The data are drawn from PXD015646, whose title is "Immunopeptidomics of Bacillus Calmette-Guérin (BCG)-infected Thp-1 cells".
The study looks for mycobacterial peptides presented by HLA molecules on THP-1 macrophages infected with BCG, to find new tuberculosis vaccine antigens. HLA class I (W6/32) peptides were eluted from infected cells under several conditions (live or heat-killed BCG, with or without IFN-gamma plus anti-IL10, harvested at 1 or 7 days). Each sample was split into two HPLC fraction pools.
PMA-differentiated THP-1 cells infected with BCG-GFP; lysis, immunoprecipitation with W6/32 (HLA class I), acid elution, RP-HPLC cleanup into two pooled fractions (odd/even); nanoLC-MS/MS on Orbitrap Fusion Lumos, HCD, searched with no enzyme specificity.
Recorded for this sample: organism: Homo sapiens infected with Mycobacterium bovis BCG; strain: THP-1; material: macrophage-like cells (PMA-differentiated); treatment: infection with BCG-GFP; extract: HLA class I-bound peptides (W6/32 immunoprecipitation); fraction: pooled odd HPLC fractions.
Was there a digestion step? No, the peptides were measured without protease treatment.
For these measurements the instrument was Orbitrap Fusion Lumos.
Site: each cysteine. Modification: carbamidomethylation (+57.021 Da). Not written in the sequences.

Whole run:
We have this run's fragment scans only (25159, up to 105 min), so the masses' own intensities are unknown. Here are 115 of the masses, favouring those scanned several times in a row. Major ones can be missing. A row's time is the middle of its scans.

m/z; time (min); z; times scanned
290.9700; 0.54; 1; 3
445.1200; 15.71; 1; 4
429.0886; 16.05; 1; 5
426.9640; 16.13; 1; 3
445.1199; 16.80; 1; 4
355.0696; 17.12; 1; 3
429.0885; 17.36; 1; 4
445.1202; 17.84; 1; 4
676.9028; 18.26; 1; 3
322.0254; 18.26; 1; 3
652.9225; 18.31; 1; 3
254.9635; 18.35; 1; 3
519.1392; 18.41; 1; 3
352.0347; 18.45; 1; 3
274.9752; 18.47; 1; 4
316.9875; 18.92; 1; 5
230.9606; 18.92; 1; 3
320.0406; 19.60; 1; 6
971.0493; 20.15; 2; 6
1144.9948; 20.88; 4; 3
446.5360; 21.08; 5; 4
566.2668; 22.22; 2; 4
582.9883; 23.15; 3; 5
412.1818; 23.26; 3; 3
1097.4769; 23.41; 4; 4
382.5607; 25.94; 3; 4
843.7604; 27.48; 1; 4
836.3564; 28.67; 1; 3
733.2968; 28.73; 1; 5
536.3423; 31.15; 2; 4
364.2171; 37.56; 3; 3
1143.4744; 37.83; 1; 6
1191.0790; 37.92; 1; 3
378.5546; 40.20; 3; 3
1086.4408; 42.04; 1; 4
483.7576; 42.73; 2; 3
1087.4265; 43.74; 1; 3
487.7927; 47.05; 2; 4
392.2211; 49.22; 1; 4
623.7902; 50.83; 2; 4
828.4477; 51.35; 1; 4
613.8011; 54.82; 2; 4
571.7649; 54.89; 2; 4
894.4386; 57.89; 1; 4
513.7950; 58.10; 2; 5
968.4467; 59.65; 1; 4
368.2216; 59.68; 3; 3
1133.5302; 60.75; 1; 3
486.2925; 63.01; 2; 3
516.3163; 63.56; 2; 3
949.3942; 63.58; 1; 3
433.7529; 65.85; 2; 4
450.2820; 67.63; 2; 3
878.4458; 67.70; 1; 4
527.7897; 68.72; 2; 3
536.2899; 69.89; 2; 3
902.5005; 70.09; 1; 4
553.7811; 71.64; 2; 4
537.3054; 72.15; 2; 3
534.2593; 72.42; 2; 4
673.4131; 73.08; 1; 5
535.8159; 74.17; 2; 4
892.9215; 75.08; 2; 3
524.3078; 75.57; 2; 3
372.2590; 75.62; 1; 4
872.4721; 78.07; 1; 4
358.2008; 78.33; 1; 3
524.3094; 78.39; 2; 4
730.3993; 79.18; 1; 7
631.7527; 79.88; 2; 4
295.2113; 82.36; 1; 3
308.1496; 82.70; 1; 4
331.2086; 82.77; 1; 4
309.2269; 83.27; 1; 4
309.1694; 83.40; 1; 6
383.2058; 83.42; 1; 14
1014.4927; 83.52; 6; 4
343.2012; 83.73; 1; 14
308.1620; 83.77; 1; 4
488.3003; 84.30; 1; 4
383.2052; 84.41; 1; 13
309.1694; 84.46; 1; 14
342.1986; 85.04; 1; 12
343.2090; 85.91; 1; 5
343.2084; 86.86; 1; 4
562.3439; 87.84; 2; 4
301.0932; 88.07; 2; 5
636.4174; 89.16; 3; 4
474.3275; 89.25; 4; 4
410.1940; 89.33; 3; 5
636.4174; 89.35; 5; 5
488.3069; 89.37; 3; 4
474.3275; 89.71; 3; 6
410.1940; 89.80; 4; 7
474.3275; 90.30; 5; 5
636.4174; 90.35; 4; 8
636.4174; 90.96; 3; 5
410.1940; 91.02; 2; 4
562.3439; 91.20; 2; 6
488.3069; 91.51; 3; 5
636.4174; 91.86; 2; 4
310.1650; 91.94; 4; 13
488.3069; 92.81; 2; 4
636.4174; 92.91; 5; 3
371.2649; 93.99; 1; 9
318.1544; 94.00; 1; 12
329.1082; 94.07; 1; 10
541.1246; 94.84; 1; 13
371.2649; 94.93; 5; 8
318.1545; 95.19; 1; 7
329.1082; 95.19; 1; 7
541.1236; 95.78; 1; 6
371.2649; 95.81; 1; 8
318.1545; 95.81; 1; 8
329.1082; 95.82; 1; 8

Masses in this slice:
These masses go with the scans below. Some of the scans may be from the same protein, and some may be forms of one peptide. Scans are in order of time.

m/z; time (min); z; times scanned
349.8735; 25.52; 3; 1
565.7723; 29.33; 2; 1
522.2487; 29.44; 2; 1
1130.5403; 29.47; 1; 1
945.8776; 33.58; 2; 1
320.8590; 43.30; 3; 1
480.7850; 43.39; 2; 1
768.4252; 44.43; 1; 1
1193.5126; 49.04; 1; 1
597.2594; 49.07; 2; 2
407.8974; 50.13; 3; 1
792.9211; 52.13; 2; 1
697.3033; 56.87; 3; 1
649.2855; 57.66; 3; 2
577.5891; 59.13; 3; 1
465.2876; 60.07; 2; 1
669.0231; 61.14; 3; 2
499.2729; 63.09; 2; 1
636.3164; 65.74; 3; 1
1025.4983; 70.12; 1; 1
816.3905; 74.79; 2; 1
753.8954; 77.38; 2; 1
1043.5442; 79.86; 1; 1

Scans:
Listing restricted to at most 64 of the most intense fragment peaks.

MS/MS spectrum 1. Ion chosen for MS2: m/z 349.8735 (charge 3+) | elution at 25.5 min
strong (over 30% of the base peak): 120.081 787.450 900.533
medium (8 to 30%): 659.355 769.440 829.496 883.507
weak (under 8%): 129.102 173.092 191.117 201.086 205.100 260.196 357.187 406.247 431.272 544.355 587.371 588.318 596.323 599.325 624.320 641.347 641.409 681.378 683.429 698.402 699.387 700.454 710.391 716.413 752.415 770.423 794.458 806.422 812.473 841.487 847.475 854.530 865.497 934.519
ID: FAERGARKI
Posterior probability: 99%
Next best: nothing close
Source protein: Short-chain dehydrogenase/reductase 3 (DHRS3, O75911, Homo sapiens)
Peaks accounted for:
900.533 → y(8)
120.081 → imm(F)
829.496 → y(7)
883.507 → y(8)-NH3
700.454 → y(6)
544.355 → y(5)
683.429 → y(6)-NH3
812.473 → y(7)-NH3
173.092 → int AE-CO
191.117 → a(2)
201.086 → int AE
406.247 → y(7)-H2O^2
357.187 → int AER
260.196 → y(2)

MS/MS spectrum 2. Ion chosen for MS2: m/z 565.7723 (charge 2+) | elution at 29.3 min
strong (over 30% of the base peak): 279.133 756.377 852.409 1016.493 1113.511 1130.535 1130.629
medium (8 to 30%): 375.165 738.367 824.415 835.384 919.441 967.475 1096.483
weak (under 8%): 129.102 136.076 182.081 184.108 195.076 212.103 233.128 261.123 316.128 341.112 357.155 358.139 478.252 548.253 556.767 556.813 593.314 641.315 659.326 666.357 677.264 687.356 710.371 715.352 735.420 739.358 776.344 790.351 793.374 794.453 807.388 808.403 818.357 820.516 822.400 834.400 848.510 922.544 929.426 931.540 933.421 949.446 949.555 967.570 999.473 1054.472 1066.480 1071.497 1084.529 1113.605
ID: NPYPRSHPY
Posterior probability: 99%
Next best: nothing close
Source protein: Fos-related antigen 2 (FOSL2, P15408, Homo sapiens)
Peaks accounted for:
852.409 → b(7)
1130.535 → precursor
279.133 → y(2)
756.377 → y(6)
1016.493 → y(8)
919.441 → y(7)
835.384 → b(7)-NH3
824.415 → a(7)
738.367 → y(6)-H2O
375.165 → b(3)
136.076 → imm(Y)
358.139 → b(3)-NH3
739.358 → y(6)-NH3
212.103 → b(2)
715.352 → b(6)
184.108 → a(2)
641.315 → y(5)-H2O
556.767 → precursor-H2O^2
195.076 → b(2)-NH3
834.400 → b(7)-H2O
357.155 → b(3)-H2O
261.123 → y(2)-H2O
999.473 → y(8)-NH3
687.356 → a(6)
478.252 → int PRSH
182.081 → y(1)
659.326 → y(5)

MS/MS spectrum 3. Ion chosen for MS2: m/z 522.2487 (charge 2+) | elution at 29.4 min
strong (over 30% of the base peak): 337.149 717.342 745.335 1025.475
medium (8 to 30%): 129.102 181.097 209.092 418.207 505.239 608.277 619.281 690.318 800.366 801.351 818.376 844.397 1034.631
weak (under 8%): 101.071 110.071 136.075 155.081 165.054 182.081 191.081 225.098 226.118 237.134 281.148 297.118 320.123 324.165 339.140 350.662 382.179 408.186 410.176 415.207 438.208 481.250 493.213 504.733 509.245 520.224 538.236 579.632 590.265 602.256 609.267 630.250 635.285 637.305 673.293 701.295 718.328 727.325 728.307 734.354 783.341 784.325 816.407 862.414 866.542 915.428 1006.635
ID: QPQANSHVY
Posterior probability: 99%
Next best: nothing close
Source protein: Retinoblastoma-like protein 1 (RBL1, P28749, Homo sapiens)
Peaks accounted for:
745.335 → b(7)-H2O
337.149 → b(3)-NH3
844.397 → b(8)-H2O
690.318 → y(6)
801.351 → y(7)-NH3
619.281 → y(5)
209.092 → b(2)-NH3
608.277 → b(6)-H2O
800.366 → y(7)-H2O
818.376 → y(7)
505.239 → y(4)
418.207 → y(3)
915.428 → y(8)
110.071 → imm(H)
182.081 → y(1)
438.208 → int NSHV
281.148 → y(2)
862.414 → b(8)
339.140 → int NSH
324.165 → int SHV
602.256 → y(5)-NH3
101.071 → a(1)
410.176 → int ANSH
225.098 → int SH
408.186 → b(4)-NH3
136.075 → imm(Y)
382.179 → b(7)^2
673.293 → y(6)-NH3
635.285 → int PQANSH
237.134 → int HV
226.118 → b(2)

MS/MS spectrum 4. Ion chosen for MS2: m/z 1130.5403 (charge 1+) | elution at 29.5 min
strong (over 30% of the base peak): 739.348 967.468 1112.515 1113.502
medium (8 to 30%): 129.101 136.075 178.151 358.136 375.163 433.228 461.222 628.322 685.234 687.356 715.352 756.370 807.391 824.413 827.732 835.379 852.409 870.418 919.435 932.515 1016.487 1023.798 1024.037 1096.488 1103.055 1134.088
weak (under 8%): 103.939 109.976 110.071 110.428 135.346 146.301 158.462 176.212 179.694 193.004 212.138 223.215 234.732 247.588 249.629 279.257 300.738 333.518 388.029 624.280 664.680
The same neutral mass as scan 2, in a different charge state and at about the same time. The peaks in common include scan 2's b(3), b(6), b(7), y(6), y(7) and y(8).
ID: NPYPRSHPY
Posterior probability: 99%
Next best: nothing close
Source protein: Fos-related antigen 2 (FOSL2, P15408, Homo sapiens)
Peaks accounted for:
1113.502 → precursor-NH3
1112.515 → precursor-H2O
739.348 → y(6)-NH3
835.379 → b(7)-NH3
824.413 → a(7)
852.409 → b(7)
756.370 → y(6)
919.435 → y(7)
687.356 → a(6)
1016.487 → y(8)
375.163 → b(3)
715.352 → b(6)
628.322 → b(5)
136.075 → imm(Y)
110.071 → imm(H)

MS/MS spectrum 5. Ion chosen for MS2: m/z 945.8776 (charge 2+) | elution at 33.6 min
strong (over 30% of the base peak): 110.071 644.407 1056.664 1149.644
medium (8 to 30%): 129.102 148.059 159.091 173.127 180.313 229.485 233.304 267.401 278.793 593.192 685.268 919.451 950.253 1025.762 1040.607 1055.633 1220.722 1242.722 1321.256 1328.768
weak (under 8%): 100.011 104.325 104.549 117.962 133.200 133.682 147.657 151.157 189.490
ID: unknown

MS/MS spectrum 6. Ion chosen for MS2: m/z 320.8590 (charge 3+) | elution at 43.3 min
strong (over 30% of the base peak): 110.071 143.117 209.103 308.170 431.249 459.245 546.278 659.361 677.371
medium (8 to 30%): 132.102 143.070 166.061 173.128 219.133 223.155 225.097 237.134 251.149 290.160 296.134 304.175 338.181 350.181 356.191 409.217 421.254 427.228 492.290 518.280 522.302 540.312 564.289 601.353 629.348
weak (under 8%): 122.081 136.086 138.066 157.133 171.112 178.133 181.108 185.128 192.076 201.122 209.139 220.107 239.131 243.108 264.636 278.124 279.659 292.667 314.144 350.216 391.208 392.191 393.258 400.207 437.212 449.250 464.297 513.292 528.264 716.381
ID: LAVHIAHSL
Posterior probability: 99%
Next best: nothing close
Source protein: Alanyl-tRNA editing protein Aarsd1 (AARSD1, Q9BTE6, Homo sapiens)
Peaks accounted for:
110.071 → imm(H)
677.371 → y(6)
459.245 → int HIAH
308.170 → int AVH
659.361 → y(6)-H2O
356.191 → y(3)
409.217 → y(4)-H2O
219.133 → y(2)
427.228 → y(4)
421.254 → b(4)
540.312 → y(5)
338.181 → y(3)-H2O
132.102 → y(1)
522.302 → y(5)-H2O
296.134 → int AHS
157.133 → a(2)
201.122 → y(2)-H2O
350.216 → int VHI
393.258 → a(4)
278.124 → int AHS-H2O
185.128 → b(2)

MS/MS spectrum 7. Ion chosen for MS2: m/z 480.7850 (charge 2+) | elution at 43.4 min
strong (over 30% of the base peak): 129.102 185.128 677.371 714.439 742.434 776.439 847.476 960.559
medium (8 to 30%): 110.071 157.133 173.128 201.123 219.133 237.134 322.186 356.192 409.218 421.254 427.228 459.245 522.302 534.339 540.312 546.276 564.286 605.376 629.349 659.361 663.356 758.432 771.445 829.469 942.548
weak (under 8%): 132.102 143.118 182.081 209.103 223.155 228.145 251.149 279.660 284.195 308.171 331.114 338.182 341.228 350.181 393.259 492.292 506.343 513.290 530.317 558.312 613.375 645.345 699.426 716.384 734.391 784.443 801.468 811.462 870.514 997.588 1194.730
Same neutral mass as scan 6, in a different charge state and at about the same time. The peaks in common include that scan's b(2), b(4), y(1), y(2), y(3), y(4), y(5) and y(6).
ID: LAVHIAHSL
Posterior probability: 99%
Next best: nothing close
Source protein: Alanyl-tRNA editing protein Aarsd1 (AARSD1, Q9BTE6, Homo sapiens)
Peaks accounted for:
677.371 → y(6)
847.476 → y(8)
776.439 → y(7)
960.559 → precursor
742.434 → b(7)
714.439 → a(7)
185.128 → b(2)
659.361 → y(6)-H2O
829.469 → b(8)
540.312 → y(5)
421.254 → b(4)
605.376 → b(6)
219.133 → y(2)
110.071 → imm(H)
157.133 → a(2)
427.228 → y(4)
356.192 → y(3)
758.432 → y(7)-H2O
409.218 → y(4)-H2O
201.123 → y(2)-H2O
534.339 → b(5)
522.302 → y(5)-H2O
322.186 → int HIA
459.245 → int HIAH
237.134 → int VH
209.103 → int AH
393.259 → a(4)
811.462 → b(8)-H2O
338.182 → y(3)-H2O
308.171 → int AVH
251.149 → int HI
132.102 → y(1)
801.468 → a(8)
506.343 → a(5)
284.195 → b(3)
223.155 → int HI-CO

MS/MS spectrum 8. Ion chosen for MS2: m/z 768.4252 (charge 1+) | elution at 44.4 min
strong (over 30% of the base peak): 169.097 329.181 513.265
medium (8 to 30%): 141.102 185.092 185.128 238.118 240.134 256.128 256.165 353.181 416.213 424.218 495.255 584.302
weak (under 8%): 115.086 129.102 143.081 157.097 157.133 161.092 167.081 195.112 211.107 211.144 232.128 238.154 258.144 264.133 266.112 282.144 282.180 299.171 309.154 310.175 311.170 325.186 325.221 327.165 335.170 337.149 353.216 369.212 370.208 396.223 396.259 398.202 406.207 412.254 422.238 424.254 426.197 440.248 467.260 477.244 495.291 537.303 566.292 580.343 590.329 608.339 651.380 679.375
ID: ALAPSPAAA
Posterior probability: 99%
Next best: nothing close
Source protein: Proline-rich nuclear receptor coactivator 1 (PNRC1, Q12796, Homo sapiens)
Peaks accounted for:
329.181 → y(4)
513.265 → y(6)
169.097 → int AP
240.134 → int PAA
424.218 → int PSPAA
353.181 → int APSP
256.128 → int APS
185.128 → b(2)
185.092 → int PS
495.255 → y(6)-H2O
416.213 → y(5)
256.165 → b(3)
584.302 → y(7)
141.102 → int AP-CO
238.118 → int APS-H2O
327.165 → int SPAA
311.170 → y(4)-H2O
157.133 → a(2)
264.133 → int PSP-H2O
157.097 → int PS-CO
232.128 → y(3)
167.081 → int PS-H2O
282.144 → int PSP
608.339 → b(7)
353.216 → b(4)
282.180 → int LAP
161.092 → y(2)
398.202 → y(5)-H2O
440.248 → b(5)
580.343 → a(7)
537.303 → b(6)
566.292 → y(7)-H2O
412.254 → a(5)
679.375 → b(8)
143.081 → y(2)-H2O
369.212 → int LAPS
422.238 → b(5)-H2O
325.221 → a(4)
651.380 → a(8)
590.329 → b(7)-H2O

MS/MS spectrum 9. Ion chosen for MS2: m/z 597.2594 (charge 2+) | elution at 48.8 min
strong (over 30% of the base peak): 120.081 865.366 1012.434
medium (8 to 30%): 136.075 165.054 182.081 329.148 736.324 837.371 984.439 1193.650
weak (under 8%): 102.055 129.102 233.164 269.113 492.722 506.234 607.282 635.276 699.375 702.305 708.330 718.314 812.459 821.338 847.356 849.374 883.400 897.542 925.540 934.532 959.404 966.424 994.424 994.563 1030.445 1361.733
ID: YARDETEFY
Posterior probability: 99%
Next best: nothing close
Source protein: Large ribosomal subunit protein eL33 (RPL35A, P18077, Homo sapiens)
Peaks accounted for:
865.366 → b(7)
1012.434 → b(8)
120.081 → imm(F)
182.081 → y(1)
837.371 → a(7)
984.439 → a(8)
136.075 → imm(Y)
329.148 → y(2)
736.324 → b(6)
718.314 → b(6)-H2O
635.276 → b(5)
847.356 → b(7)-H2O
994.424 → b(8)-H2O
102.055 → imm(E)
959.404 → y(7)
506.234 → b(4)
1030.445 → y(8)
708.330 → a(6)
607.282 → a(5)

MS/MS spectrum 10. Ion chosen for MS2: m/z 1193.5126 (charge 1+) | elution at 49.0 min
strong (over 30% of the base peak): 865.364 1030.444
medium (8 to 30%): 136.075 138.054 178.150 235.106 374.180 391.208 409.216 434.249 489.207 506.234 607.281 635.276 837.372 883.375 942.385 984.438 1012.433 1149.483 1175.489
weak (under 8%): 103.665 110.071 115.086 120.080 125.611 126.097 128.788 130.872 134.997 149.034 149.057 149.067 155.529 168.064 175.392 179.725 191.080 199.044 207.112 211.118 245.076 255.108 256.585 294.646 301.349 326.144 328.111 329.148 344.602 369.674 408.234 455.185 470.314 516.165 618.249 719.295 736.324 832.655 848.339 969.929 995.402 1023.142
Same neutral mass as scan 9, at another charge and at about the same time. The peaks in common include scan 9's b(4), b(5), b(6), b(7), b(8), y(2) and y(8).
ID: YARDETEFY
Posterior probability: 99%
Next best: nothing close
Source protein: Large ribosomal subunit protein eL33 (RPL35A, P18077, Homo sapiens)
Peaks accounted for:
1030.444 → y(8)
865.364 → b(7)
506.234 → b(4)
984.438 → a(8)
942.385 → y(7)-NH3
635.276 → b(5)
489.207 → b(4)-NH3
837.372 → a(7)
391.208 → b(3)
1175.489 → precursor-H2O
607.281 → a(5)
1012.433 → b(8)
235.106 → b(2)
136.075 → imm(Y)
848.339 → b(7)-NH3
207.112 → a(2)
618.249 → b(5)-NH3
995.402 → b(8)-NH3
736.324 → b(6)
719.295 → b(6)-NH3
329.148 → y(2)
245.076 → int DE
120.080 → imm(F)

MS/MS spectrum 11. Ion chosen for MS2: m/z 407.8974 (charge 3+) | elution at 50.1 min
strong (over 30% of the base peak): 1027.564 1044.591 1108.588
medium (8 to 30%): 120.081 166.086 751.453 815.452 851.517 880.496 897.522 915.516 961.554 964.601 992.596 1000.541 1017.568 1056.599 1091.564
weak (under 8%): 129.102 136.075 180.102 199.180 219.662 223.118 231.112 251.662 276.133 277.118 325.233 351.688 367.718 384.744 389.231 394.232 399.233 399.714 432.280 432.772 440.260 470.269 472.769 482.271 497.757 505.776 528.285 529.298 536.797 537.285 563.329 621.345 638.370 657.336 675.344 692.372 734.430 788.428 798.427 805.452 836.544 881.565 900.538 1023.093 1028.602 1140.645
ID: LM(+15.99)RIERLQF
Posterior probability: 99%
Next best: nothing close
Source protein: COP9 signalosome complex subunit 1 (GPS1, Q13098, Homo sapiens)
Peaks accounted for:
1044.591 → y(8)-CH4SO
1108.588 → y(8)
992.596 → b(8)-CH4SO
1091.564 → y(8)-NH3
120.081 → imm(F)
751.453 → b(6)-CH4SO
815.452 → b(6)
166.086 → y(1)
1056.599 → b(8)
961.554 → y(7)
472.769 → y(7)-NH3^2
805.452 → y(6)
692.372 → y(5)
1028.602 → a(8)
277.118 → y(2)-NH3
675.344 → y(5)-NH3
798.427 → b(6)-NH3
788.428 → y(6)-NH3
399.233 → int RIE
563.329 → y(4)
389.231 → a(3)
399.714 → b(6)-NH3^2
276.133 → y(2)-H2O

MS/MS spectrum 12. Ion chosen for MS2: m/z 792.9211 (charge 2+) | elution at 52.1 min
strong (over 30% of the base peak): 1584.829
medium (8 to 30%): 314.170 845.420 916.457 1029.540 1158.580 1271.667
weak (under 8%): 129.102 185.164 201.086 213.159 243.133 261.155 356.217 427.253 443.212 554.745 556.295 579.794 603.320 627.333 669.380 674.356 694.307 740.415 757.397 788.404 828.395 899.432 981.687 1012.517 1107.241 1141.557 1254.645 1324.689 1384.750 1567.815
ID: AEILELAGNAARDNK
Posterior probability: 99%
Next best: nothing close
Source protein: Histone H2A type 1-D (H2AC7, P20671, Homo sapiens) (or a close relative)
Peaks accounted for:
1584.829 → precursor
916.457 → y(9)
845.420 → y(8)
1158.580 → y(11)
1271.667 → y(12)
1029.540 → y(10)
314.170 → b(3)
1384.750 → y(13)
1324.689 → b(13)
556.295 → b(5)
201.086 → b(2)
427.253 → b(4)
788.404 → y(7)
899.432 → y(9)-NH3
261.155 → y(2)
828.395 → y(8)-NH3
356.217 → int EIL
129.102 → y(1)-H2O
1141.557 → y(11)-NH3
603.320 → y(5)
243.133 → int EI
669.380 → b(6)
674.356 → y(6)
740.415 → b(7)
627.333 → y(12)-H2O^2
579.794 → y(11)^2
1254.645 → y(12)-NH3
757.397 → y(14)^2
1012.517 → y(10)-NH3

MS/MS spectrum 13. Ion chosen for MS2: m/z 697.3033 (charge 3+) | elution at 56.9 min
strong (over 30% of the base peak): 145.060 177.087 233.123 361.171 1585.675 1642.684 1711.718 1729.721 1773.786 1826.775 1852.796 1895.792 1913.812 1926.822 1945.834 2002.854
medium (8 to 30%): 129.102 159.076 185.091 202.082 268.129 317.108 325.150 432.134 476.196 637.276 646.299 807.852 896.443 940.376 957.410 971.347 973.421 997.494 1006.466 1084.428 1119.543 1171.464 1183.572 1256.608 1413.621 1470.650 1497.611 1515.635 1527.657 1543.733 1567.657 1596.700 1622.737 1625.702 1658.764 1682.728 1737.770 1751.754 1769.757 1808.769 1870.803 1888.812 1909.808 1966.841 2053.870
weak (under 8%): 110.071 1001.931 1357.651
ID: SGGDDDWTHLSSKEVDPSTG
Posterior probability: 99%
Next best: nothing close
Source protein: Sequestosome-1 (SQSTM1, Q13501, Homo sapiens)
Peaks accounted for:
1729.721 → b(16)
1945.834 → y(18)
1913.812 → b(18)
2002.854 → y(19)
145.060 → b(2)
361.171 → y(4)
177.087 → y(2)
1895.792 → b(18)-H2O
1826.775 → b(17)
1773.786 → y(16)
1711.718 → b(16)-H2O
1006.466 → y(10)
1888.812 → y(17)
1658.764 → y(15)
1515.635 → b(14)
202.082 → b(3)
1808.769 → b(17)-H2O
1119.543 → y(11)
159.076 → y(2)-H2O
1084.428 → b(10)
1870.803 → y(17)-H2O
317.108 → b(4)
807.852 → b(15)^2
476.196 → y(5)
185.091 → int PS
973.421 → y(18)^2
1596.700 → b(15)-H2O
1171.464 → b(11)
1543.733 → y(14)
1497.611 → b(14)-H2O
1256.608 → y(12)
957.410 → b(18)^2
971.347 → b(9)
432.134 → b(5)
110.071 → imm(H)
1357.651 → y(13)
1001.931 → y(19)^2

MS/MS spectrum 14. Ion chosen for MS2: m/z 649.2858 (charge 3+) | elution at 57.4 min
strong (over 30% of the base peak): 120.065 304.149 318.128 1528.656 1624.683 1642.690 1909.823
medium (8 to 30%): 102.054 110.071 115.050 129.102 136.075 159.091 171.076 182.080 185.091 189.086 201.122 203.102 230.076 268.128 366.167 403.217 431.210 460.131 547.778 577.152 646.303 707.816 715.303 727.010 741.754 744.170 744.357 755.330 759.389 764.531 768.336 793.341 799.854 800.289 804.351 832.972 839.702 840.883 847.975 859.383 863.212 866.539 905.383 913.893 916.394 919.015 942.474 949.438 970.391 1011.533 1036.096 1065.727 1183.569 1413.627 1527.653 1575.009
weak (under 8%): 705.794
ID: GGDDDWTHLSSKEVDPST
Posterior probability: 90%
Next best: nothing close
Source protein: Sequestosome-1 (SQSTM1, Q13501, Homo sapiens)
Peaks accounted for:
1642.690 → b(15)
1624.683 → b(15)-H2O
120.065 → y(1)
1528.656 → b(14) 13C
304.149 → y(3)
1527.653 → b(14)
115.050 → b(2)
913.893 → b(17)^2
230.076 → b(3)
949.438 → y(9)
159.091 → imm(W)
201.122 → int LS
905.383 → b(17)-NH3^2
185.091 → int PS
916.394 → y(16)^2
110.071 → imm(H)
755.330 → b(14)-H2O^2
189.086 → y(2)-H2O
460.131 → b(5)
102.054 → y(1)-H2O
705.794 → b(13)-H2O^2

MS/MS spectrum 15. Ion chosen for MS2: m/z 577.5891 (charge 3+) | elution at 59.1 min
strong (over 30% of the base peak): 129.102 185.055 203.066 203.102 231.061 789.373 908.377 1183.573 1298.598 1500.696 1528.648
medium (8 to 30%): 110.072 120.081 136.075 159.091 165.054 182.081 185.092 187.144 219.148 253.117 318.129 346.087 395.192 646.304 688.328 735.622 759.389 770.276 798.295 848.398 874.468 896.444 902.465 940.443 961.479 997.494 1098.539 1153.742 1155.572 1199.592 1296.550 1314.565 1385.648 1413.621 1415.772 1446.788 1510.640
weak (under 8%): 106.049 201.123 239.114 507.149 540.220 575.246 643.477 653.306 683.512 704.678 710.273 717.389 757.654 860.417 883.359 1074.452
ID: DDDWTHLSSKEVDPS
Posterior probability: 99%
Next best: nothing close
Source protein: Sequestosome-1 (SQSTM1, Q13501, Homo sapiens)
Peaks accounted for:
203.102 → y(2)
1528.648 → b(13)
1500.696 → y(13)
231.061 → b(2)
203.066 → a(2)
1510.640 → b(13)-H2O
1413.621 → b(12)
1385.648 → y(12)
1098.539 → y(10)
159.091 → imm(W)
1296.550 → b(11)-H2O
1314.565 → b(11)
318.129 → y(3)
848.398 → y(8)
1199.592 → y(11)
961.479 → y(9)
346.087 → b(3)
110.072 → imm(H)
185.092 → y(2)-H2O
770.276 → b(6)
883.359 → b(7)
106.049 → y(1)
540.220 → int DWTH
239.114 → int TH
201.123 → int LS

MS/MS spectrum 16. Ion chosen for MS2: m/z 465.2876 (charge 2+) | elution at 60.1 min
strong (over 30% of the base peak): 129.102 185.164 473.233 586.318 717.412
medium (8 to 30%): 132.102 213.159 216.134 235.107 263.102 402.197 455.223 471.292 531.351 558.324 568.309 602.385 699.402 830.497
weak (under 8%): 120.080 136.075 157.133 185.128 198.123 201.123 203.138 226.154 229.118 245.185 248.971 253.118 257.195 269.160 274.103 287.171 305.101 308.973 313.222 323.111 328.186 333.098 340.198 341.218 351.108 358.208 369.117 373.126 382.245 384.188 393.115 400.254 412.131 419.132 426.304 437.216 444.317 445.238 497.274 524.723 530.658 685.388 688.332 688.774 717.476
ID: VLDASKALL
Posterior probability: 95%
Next best: nothing close
Source protein: Signal transducer and activator of transcription 2 (STAT2, P52630, Homo sapiens)
Peaks accounted for:
185.164 → a(2)
717.412 → y(7)
213.159 → b(2)
699.402 → y(7)-H2O
830.497 → y(8)
216.134 → int SK
402.197 → int DASK
531.351 → y(5)
602.385 → y(6)
132.102 → y(1)
685.388 → b(7)
444.317 → y(4)
229.118 → int LD
328.186 → b(3)
358.208 → int ASKA
201.123 → int LD-CO
287.171 → int ASK
426.304 → y(4)-H2O
269.160 → int ASK-H2O
157.133 → int AL-CO
274.103 → int DAS
185.128 → int AL
245.185 → y(2)
198.123 → int SK-H2O
400.254 → int SKAL
313.222 → int KAL

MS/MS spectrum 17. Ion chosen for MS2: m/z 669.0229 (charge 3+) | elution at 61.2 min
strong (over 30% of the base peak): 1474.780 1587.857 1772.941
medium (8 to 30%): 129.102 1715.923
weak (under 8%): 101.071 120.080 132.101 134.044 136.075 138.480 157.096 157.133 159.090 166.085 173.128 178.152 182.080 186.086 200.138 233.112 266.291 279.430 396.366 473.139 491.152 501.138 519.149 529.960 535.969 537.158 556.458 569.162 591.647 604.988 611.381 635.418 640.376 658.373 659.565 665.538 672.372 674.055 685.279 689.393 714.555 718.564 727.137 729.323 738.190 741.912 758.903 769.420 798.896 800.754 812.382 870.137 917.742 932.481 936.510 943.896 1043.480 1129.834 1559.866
ID: AKDVKFGADARALMLQGVD
Posterior probability: 99%
Next best: nothing close
Source protein: 60 kDa heat shock protein, mitochondrial (HSPD1, P10809, Homo sapiens)
Peaks accounted for:
1772.941 → b(17)
1587.857 → b(15)
1474.780 → b(14)
1715.923 → b(16)
129.102 → int GV-CO
1559.866 → a(15)
672.372 → b(13)^2
936.510 → b(18)^2
932.481 → b(9)
157.096 → int GV
120.080 → imm(F)
689.393 → b(6)
233.112 → y(2)
134.044 → y(1)
200.138 → b(2)
186.086 → int QG
101.071 → imm(Q)

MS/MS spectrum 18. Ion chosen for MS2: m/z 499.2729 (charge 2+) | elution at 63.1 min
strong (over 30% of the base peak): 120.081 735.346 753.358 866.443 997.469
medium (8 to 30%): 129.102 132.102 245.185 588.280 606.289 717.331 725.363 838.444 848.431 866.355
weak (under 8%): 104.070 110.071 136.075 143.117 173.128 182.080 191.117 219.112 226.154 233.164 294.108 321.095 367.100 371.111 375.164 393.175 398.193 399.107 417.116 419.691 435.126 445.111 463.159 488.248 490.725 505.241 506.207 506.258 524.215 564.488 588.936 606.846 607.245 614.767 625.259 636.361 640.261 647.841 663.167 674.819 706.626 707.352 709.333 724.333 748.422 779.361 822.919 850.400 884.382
ID: KTMSGTFLL
Posterior probability: 99%
Next best: nothing close
Source protein: Signal transducer and activator of transcription 2 (STAT2, P52630, Homo sapiens)
Peaks accounted for:
753.358 → b(7)
866.443 → b(8)
735.346 → b(7)-H2O
120.081 → imm(F)
132.102 → y(1)
606.289 → b(6)
588.280 → b(6)-H2O
848.431 → b(8)-H2O
245.185 → y(2)
838.444 → a(8)
725.363 → a(7)
505.241 → b(5)
393.175 → int SGTF

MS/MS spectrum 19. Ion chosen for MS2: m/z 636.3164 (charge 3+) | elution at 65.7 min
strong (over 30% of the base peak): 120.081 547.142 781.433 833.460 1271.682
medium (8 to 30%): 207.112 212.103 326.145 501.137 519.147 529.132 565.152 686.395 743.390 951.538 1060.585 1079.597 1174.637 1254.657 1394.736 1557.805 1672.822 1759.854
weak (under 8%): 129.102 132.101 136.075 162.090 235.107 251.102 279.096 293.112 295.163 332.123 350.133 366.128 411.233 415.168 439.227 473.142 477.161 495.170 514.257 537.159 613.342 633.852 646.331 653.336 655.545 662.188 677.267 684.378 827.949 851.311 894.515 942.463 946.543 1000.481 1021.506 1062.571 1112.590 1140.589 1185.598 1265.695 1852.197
ID: FSDYESVQGLPAFRYK
Posterior probability: 99%
Next best: nothing close
Source protein: Lysosome membrane protein 2 (SCARB2, Q14108, Homo sapiens)
Peaks accounted for:
781.433 → y(6)
120.081 → imm(F)
1759.854 → y(15)
951.538 → y(8)
1672.822 → y(14)
1079.597 → y(9)
1557.805 → y(13)
207.112 → a(2)
1394.736 → y(12)
136.075 → imm(Y)
129.102 → y(1)-H2O
235.107 → b(2)
613.342 → y(4)
684.378 → y(5)
332.123 → b(3)-H2O
894.515 → y(7)
293.112 → int YE
251.102 → int DY-CO
1265.695 → y(11)
350.133 → b(3)
495.170 → int SDYE
1062.571 → y(9)-NH3
279.096 → int DY
366.128 → int SDY
Likely interfering peptide: PNNIFGNRNLL/2 at m/z 636.35, with y(1) 132.101, b(2) 212.103, b(3) 326.145, b(4) 439.227, y(6) 686.395, y(7) 833.460, y(8) 946.543, y(9) 1060.585, b(10) 1140.589

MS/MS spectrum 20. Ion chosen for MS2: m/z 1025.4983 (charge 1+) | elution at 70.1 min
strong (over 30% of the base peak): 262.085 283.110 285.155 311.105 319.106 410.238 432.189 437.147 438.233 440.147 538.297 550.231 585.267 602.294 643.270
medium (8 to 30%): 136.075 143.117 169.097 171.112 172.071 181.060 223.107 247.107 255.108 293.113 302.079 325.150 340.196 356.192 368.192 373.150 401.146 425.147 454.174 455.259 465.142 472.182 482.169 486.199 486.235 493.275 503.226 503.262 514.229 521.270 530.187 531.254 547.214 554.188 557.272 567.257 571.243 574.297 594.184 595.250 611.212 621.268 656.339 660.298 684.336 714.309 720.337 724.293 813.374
ID: VALGNM(+15.99)YEL
Posterior probability: 90%
Next best: LGANVM(+15.99)LEY (prob. 5%)
Another sequence also explains some of the peaks.
Source protein: Poly [ADP-ribose] polymerase 1 (PARP1, P09874, Homo sapiens)
Peaks accounted for (best match):
438.233 → b(5)-NH3
585.267 → b(6)-NH3
538.297 → b(6)-CH4SO
602.294 → b(6)
171.112 → b(2)
455.259 → b(5)
571.243 → y(4)
724.293 → y(6)-H2O
143.117 → a(2)
136.075 → imm(Y)

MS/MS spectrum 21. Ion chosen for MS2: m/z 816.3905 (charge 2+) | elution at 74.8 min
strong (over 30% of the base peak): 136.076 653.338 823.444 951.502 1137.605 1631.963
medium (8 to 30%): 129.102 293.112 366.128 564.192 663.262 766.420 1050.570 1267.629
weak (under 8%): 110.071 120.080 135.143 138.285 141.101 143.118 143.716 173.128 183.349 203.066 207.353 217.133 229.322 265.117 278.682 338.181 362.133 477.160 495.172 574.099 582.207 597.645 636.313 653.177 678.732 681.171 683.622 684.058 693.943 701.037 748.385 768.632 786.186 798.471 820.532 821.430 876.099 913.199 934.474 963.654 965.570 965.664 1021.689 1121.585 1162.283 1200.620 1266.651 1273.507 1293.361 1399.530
ID: SDYESVQGLPAFRY
Posterior probability: 99%
Next best: nothing close
Source protein: Lysosome membrane protein 2 (SCARB2, Q14108, Homo sapiens)
Peaks accounted for:
653.338 → y(5)
951.502 → y(8)
823.444 → y(7)
1137.605 → y(10)
136.076 → imm(Y)
1050.570 → y(9)
293.112 → int YE
663.262 → b(6)-H2O
766.420 → y(6)
366.128 → b(3)
564.192 → b(5)-H2O
495.172 → b(4)
1266.651 → y(11)
934.474 → y(8)-NH3
582.207 → b(5)
636.313 → y(5)-NH3
338.181 → y(2)
120.080 → imm(F)
265.117 → int YE-CO
477.160 → b(4)-H2O
203.066 → b(2)

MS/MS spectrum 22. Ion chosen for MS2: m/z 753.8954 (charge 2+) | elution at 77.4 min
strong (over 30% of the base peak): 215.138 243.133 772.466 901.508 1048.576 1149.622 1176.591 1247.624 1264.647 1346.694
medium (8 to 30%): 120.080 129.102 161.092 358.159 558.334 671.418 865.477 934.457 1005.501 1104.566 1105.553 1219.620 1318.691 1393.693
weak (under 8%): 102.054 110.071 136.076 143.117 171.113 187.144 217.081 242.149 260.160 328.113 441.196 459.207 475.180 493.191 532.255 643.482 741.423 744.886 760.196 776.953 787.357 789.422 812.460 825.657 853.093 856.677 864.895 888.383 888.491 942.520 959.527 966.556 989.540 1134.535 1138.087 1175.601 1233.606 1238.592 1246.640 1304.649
ID: IEDTFETLRAAVAA
Posterior probability: 99%
Next best: nothing close
Source protein: Transforming growth factor-beta-induced protein ig-h3 (TGFBI, Q15582, Homo sapiens)
Peaks accounted for:
1264.647 → y(12)
1247.624 → b(11)
901.508 → y(9)
1048.576 → y(10)
1346.694 → b(12)
1176.591 → b(10)
1149.622 → y(11)
215.138 → a(2)
243.133 → b(2)
772.466 → y(8)
1105.553 → b(9)
1393.693 → y(13)
1318.691 → a(12)
358.159 → b(3)
161.092 → y(2)
120.080 → imm(F)
558.334 → y(6)
671.418 → y(7)
459.207 → b(4)
171.113 → int AV
493.191 → int EDTF
217.081 → int DT
441.196 → b(4)-H2O
143.117 → int AV-CO
260.160 → y(3)
1246.640 → y(12)-H2O
242.149 → y(3)-H2O
744.886 → precursor-H2O^2
102.054 → imm(E)

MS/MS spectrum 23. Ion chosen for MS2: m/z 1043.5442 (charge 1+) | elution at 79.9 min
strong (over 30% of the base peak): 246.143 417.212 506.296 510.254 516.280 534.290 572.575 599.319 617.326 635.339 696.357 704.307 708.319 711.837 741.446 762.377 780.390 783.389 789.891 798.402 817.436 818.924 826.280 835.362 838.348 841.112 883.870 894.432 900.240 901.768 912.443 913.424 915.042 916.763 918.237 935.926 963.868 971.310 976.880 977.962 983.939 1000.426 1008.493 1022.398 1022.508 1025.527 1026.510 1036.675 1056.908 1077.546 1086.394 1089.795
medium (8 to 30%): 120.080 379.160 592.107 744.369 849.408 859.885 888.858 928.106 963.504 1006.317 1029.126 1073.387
ID: FLSSVTYNL
Posterior probability: 99%
Next best: nothing close
Source protein: DmX-like protein 2 (DMXL2, Q8TDJ6, Homo sapiens)
Peaks accounted for:
780.390 → b(7)-H2O
1026.510 → precursor-NH3
635.339 → b(6)
516.280 → b(5)-H2O
534.290 → b(5)
912.443 → b(8)
617.326 → b(6)-H2O
1025.527 → precursor-H2O
510.254 → y(4)
894.432 → b(8)-H2O
696.357 → y(6)
798.402 → b(7)
506.296 → a(5)
246.143 → y(2)
783.389 → y(7)
417.212 → b(4)-H2O
379.160 → int TYN
120.080 → imm(F)

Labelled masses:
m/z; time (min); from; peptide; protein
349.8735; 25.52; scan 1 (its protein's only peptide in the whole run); FAERGARKI; DHRS3 (rests on one peptide)
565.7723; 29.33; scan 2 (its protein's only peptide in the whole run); NPYPRSHPY; FOSL2 (rests on one peptide)
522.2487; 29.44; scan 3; QPQANSHVY; RBL1
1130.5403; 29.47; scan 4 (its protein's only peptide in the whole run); NPYPRSHPY; FOSL2 (rests on one peptide)
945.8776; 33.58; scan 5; unknown; -
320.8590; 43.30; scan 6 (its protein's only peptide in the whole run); LAVHIAHSL; AARSD1 (rests on one peptide)
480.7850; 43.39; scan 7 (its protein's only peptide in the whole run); LAVHIAHSL; AARSD1 (rests on one peptide)
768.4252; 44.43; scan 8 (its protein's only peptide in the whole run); ALAPSPAAA; PNRC1 (rests on one peptide)
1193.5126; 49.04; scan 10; YARDETEFY; RPL35A
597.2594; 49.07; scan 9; YARDETEFY; RPL35A
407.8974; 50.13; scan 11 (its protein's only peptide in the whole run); LM(+15.99)RIERLQF; GPS1 (rests on one peptide)
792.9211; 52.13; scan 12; AEILELAGNAARDNK; H2AC7 (or a close relative)
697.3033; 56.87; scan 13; SGGDDDWTHLSSKEVDPSTG; SQSTM1
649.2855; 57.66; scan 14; GGDDDWTHLSSKEVDPST; SQSTM1
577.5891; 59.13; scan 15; DDDWTHLSSKEVDPS; SQSTM1
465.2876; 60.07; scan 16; VLDASKALL; STAT2
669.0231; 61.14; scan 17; AKDVKFGADARALMLQGVD; HSPD1
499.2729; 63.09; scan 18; KTMSGTFLL; STAT2
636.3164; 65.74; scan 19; FSDYESVQGLPAFRYK; SCARB2
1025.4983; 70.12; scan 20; VALGNM(+15.99)YEL; PARP1
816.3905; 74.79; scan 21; SDYESVQGLPAFRY; SCARB2
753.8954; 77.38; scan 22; IEDTFETLRAAVAA; TGFBI
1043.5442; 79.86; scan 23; FLSSVTYNL; DMXL2

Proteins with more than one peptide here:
- Scans 13, 14 and 15: 3 peptides of Sequestosome-1 (SQSTM1, Q13501, Homo sapiens). These scans cover residues 332-351 of its 440 residues.
- Scans 16 and 18: 2 peptides of Signal transducer and activator of transcription 2 (STAT2, P52630, Homo sapiens). These scans cover residues 213-221 and 592-600 of its 851 residues.
- Scans 19 and 21: 2 peptides of Lysosome membrane protein 2 (SCARB2, Q14108, Homo sapiens). These scans cover residues 281-296 of its 478 residues.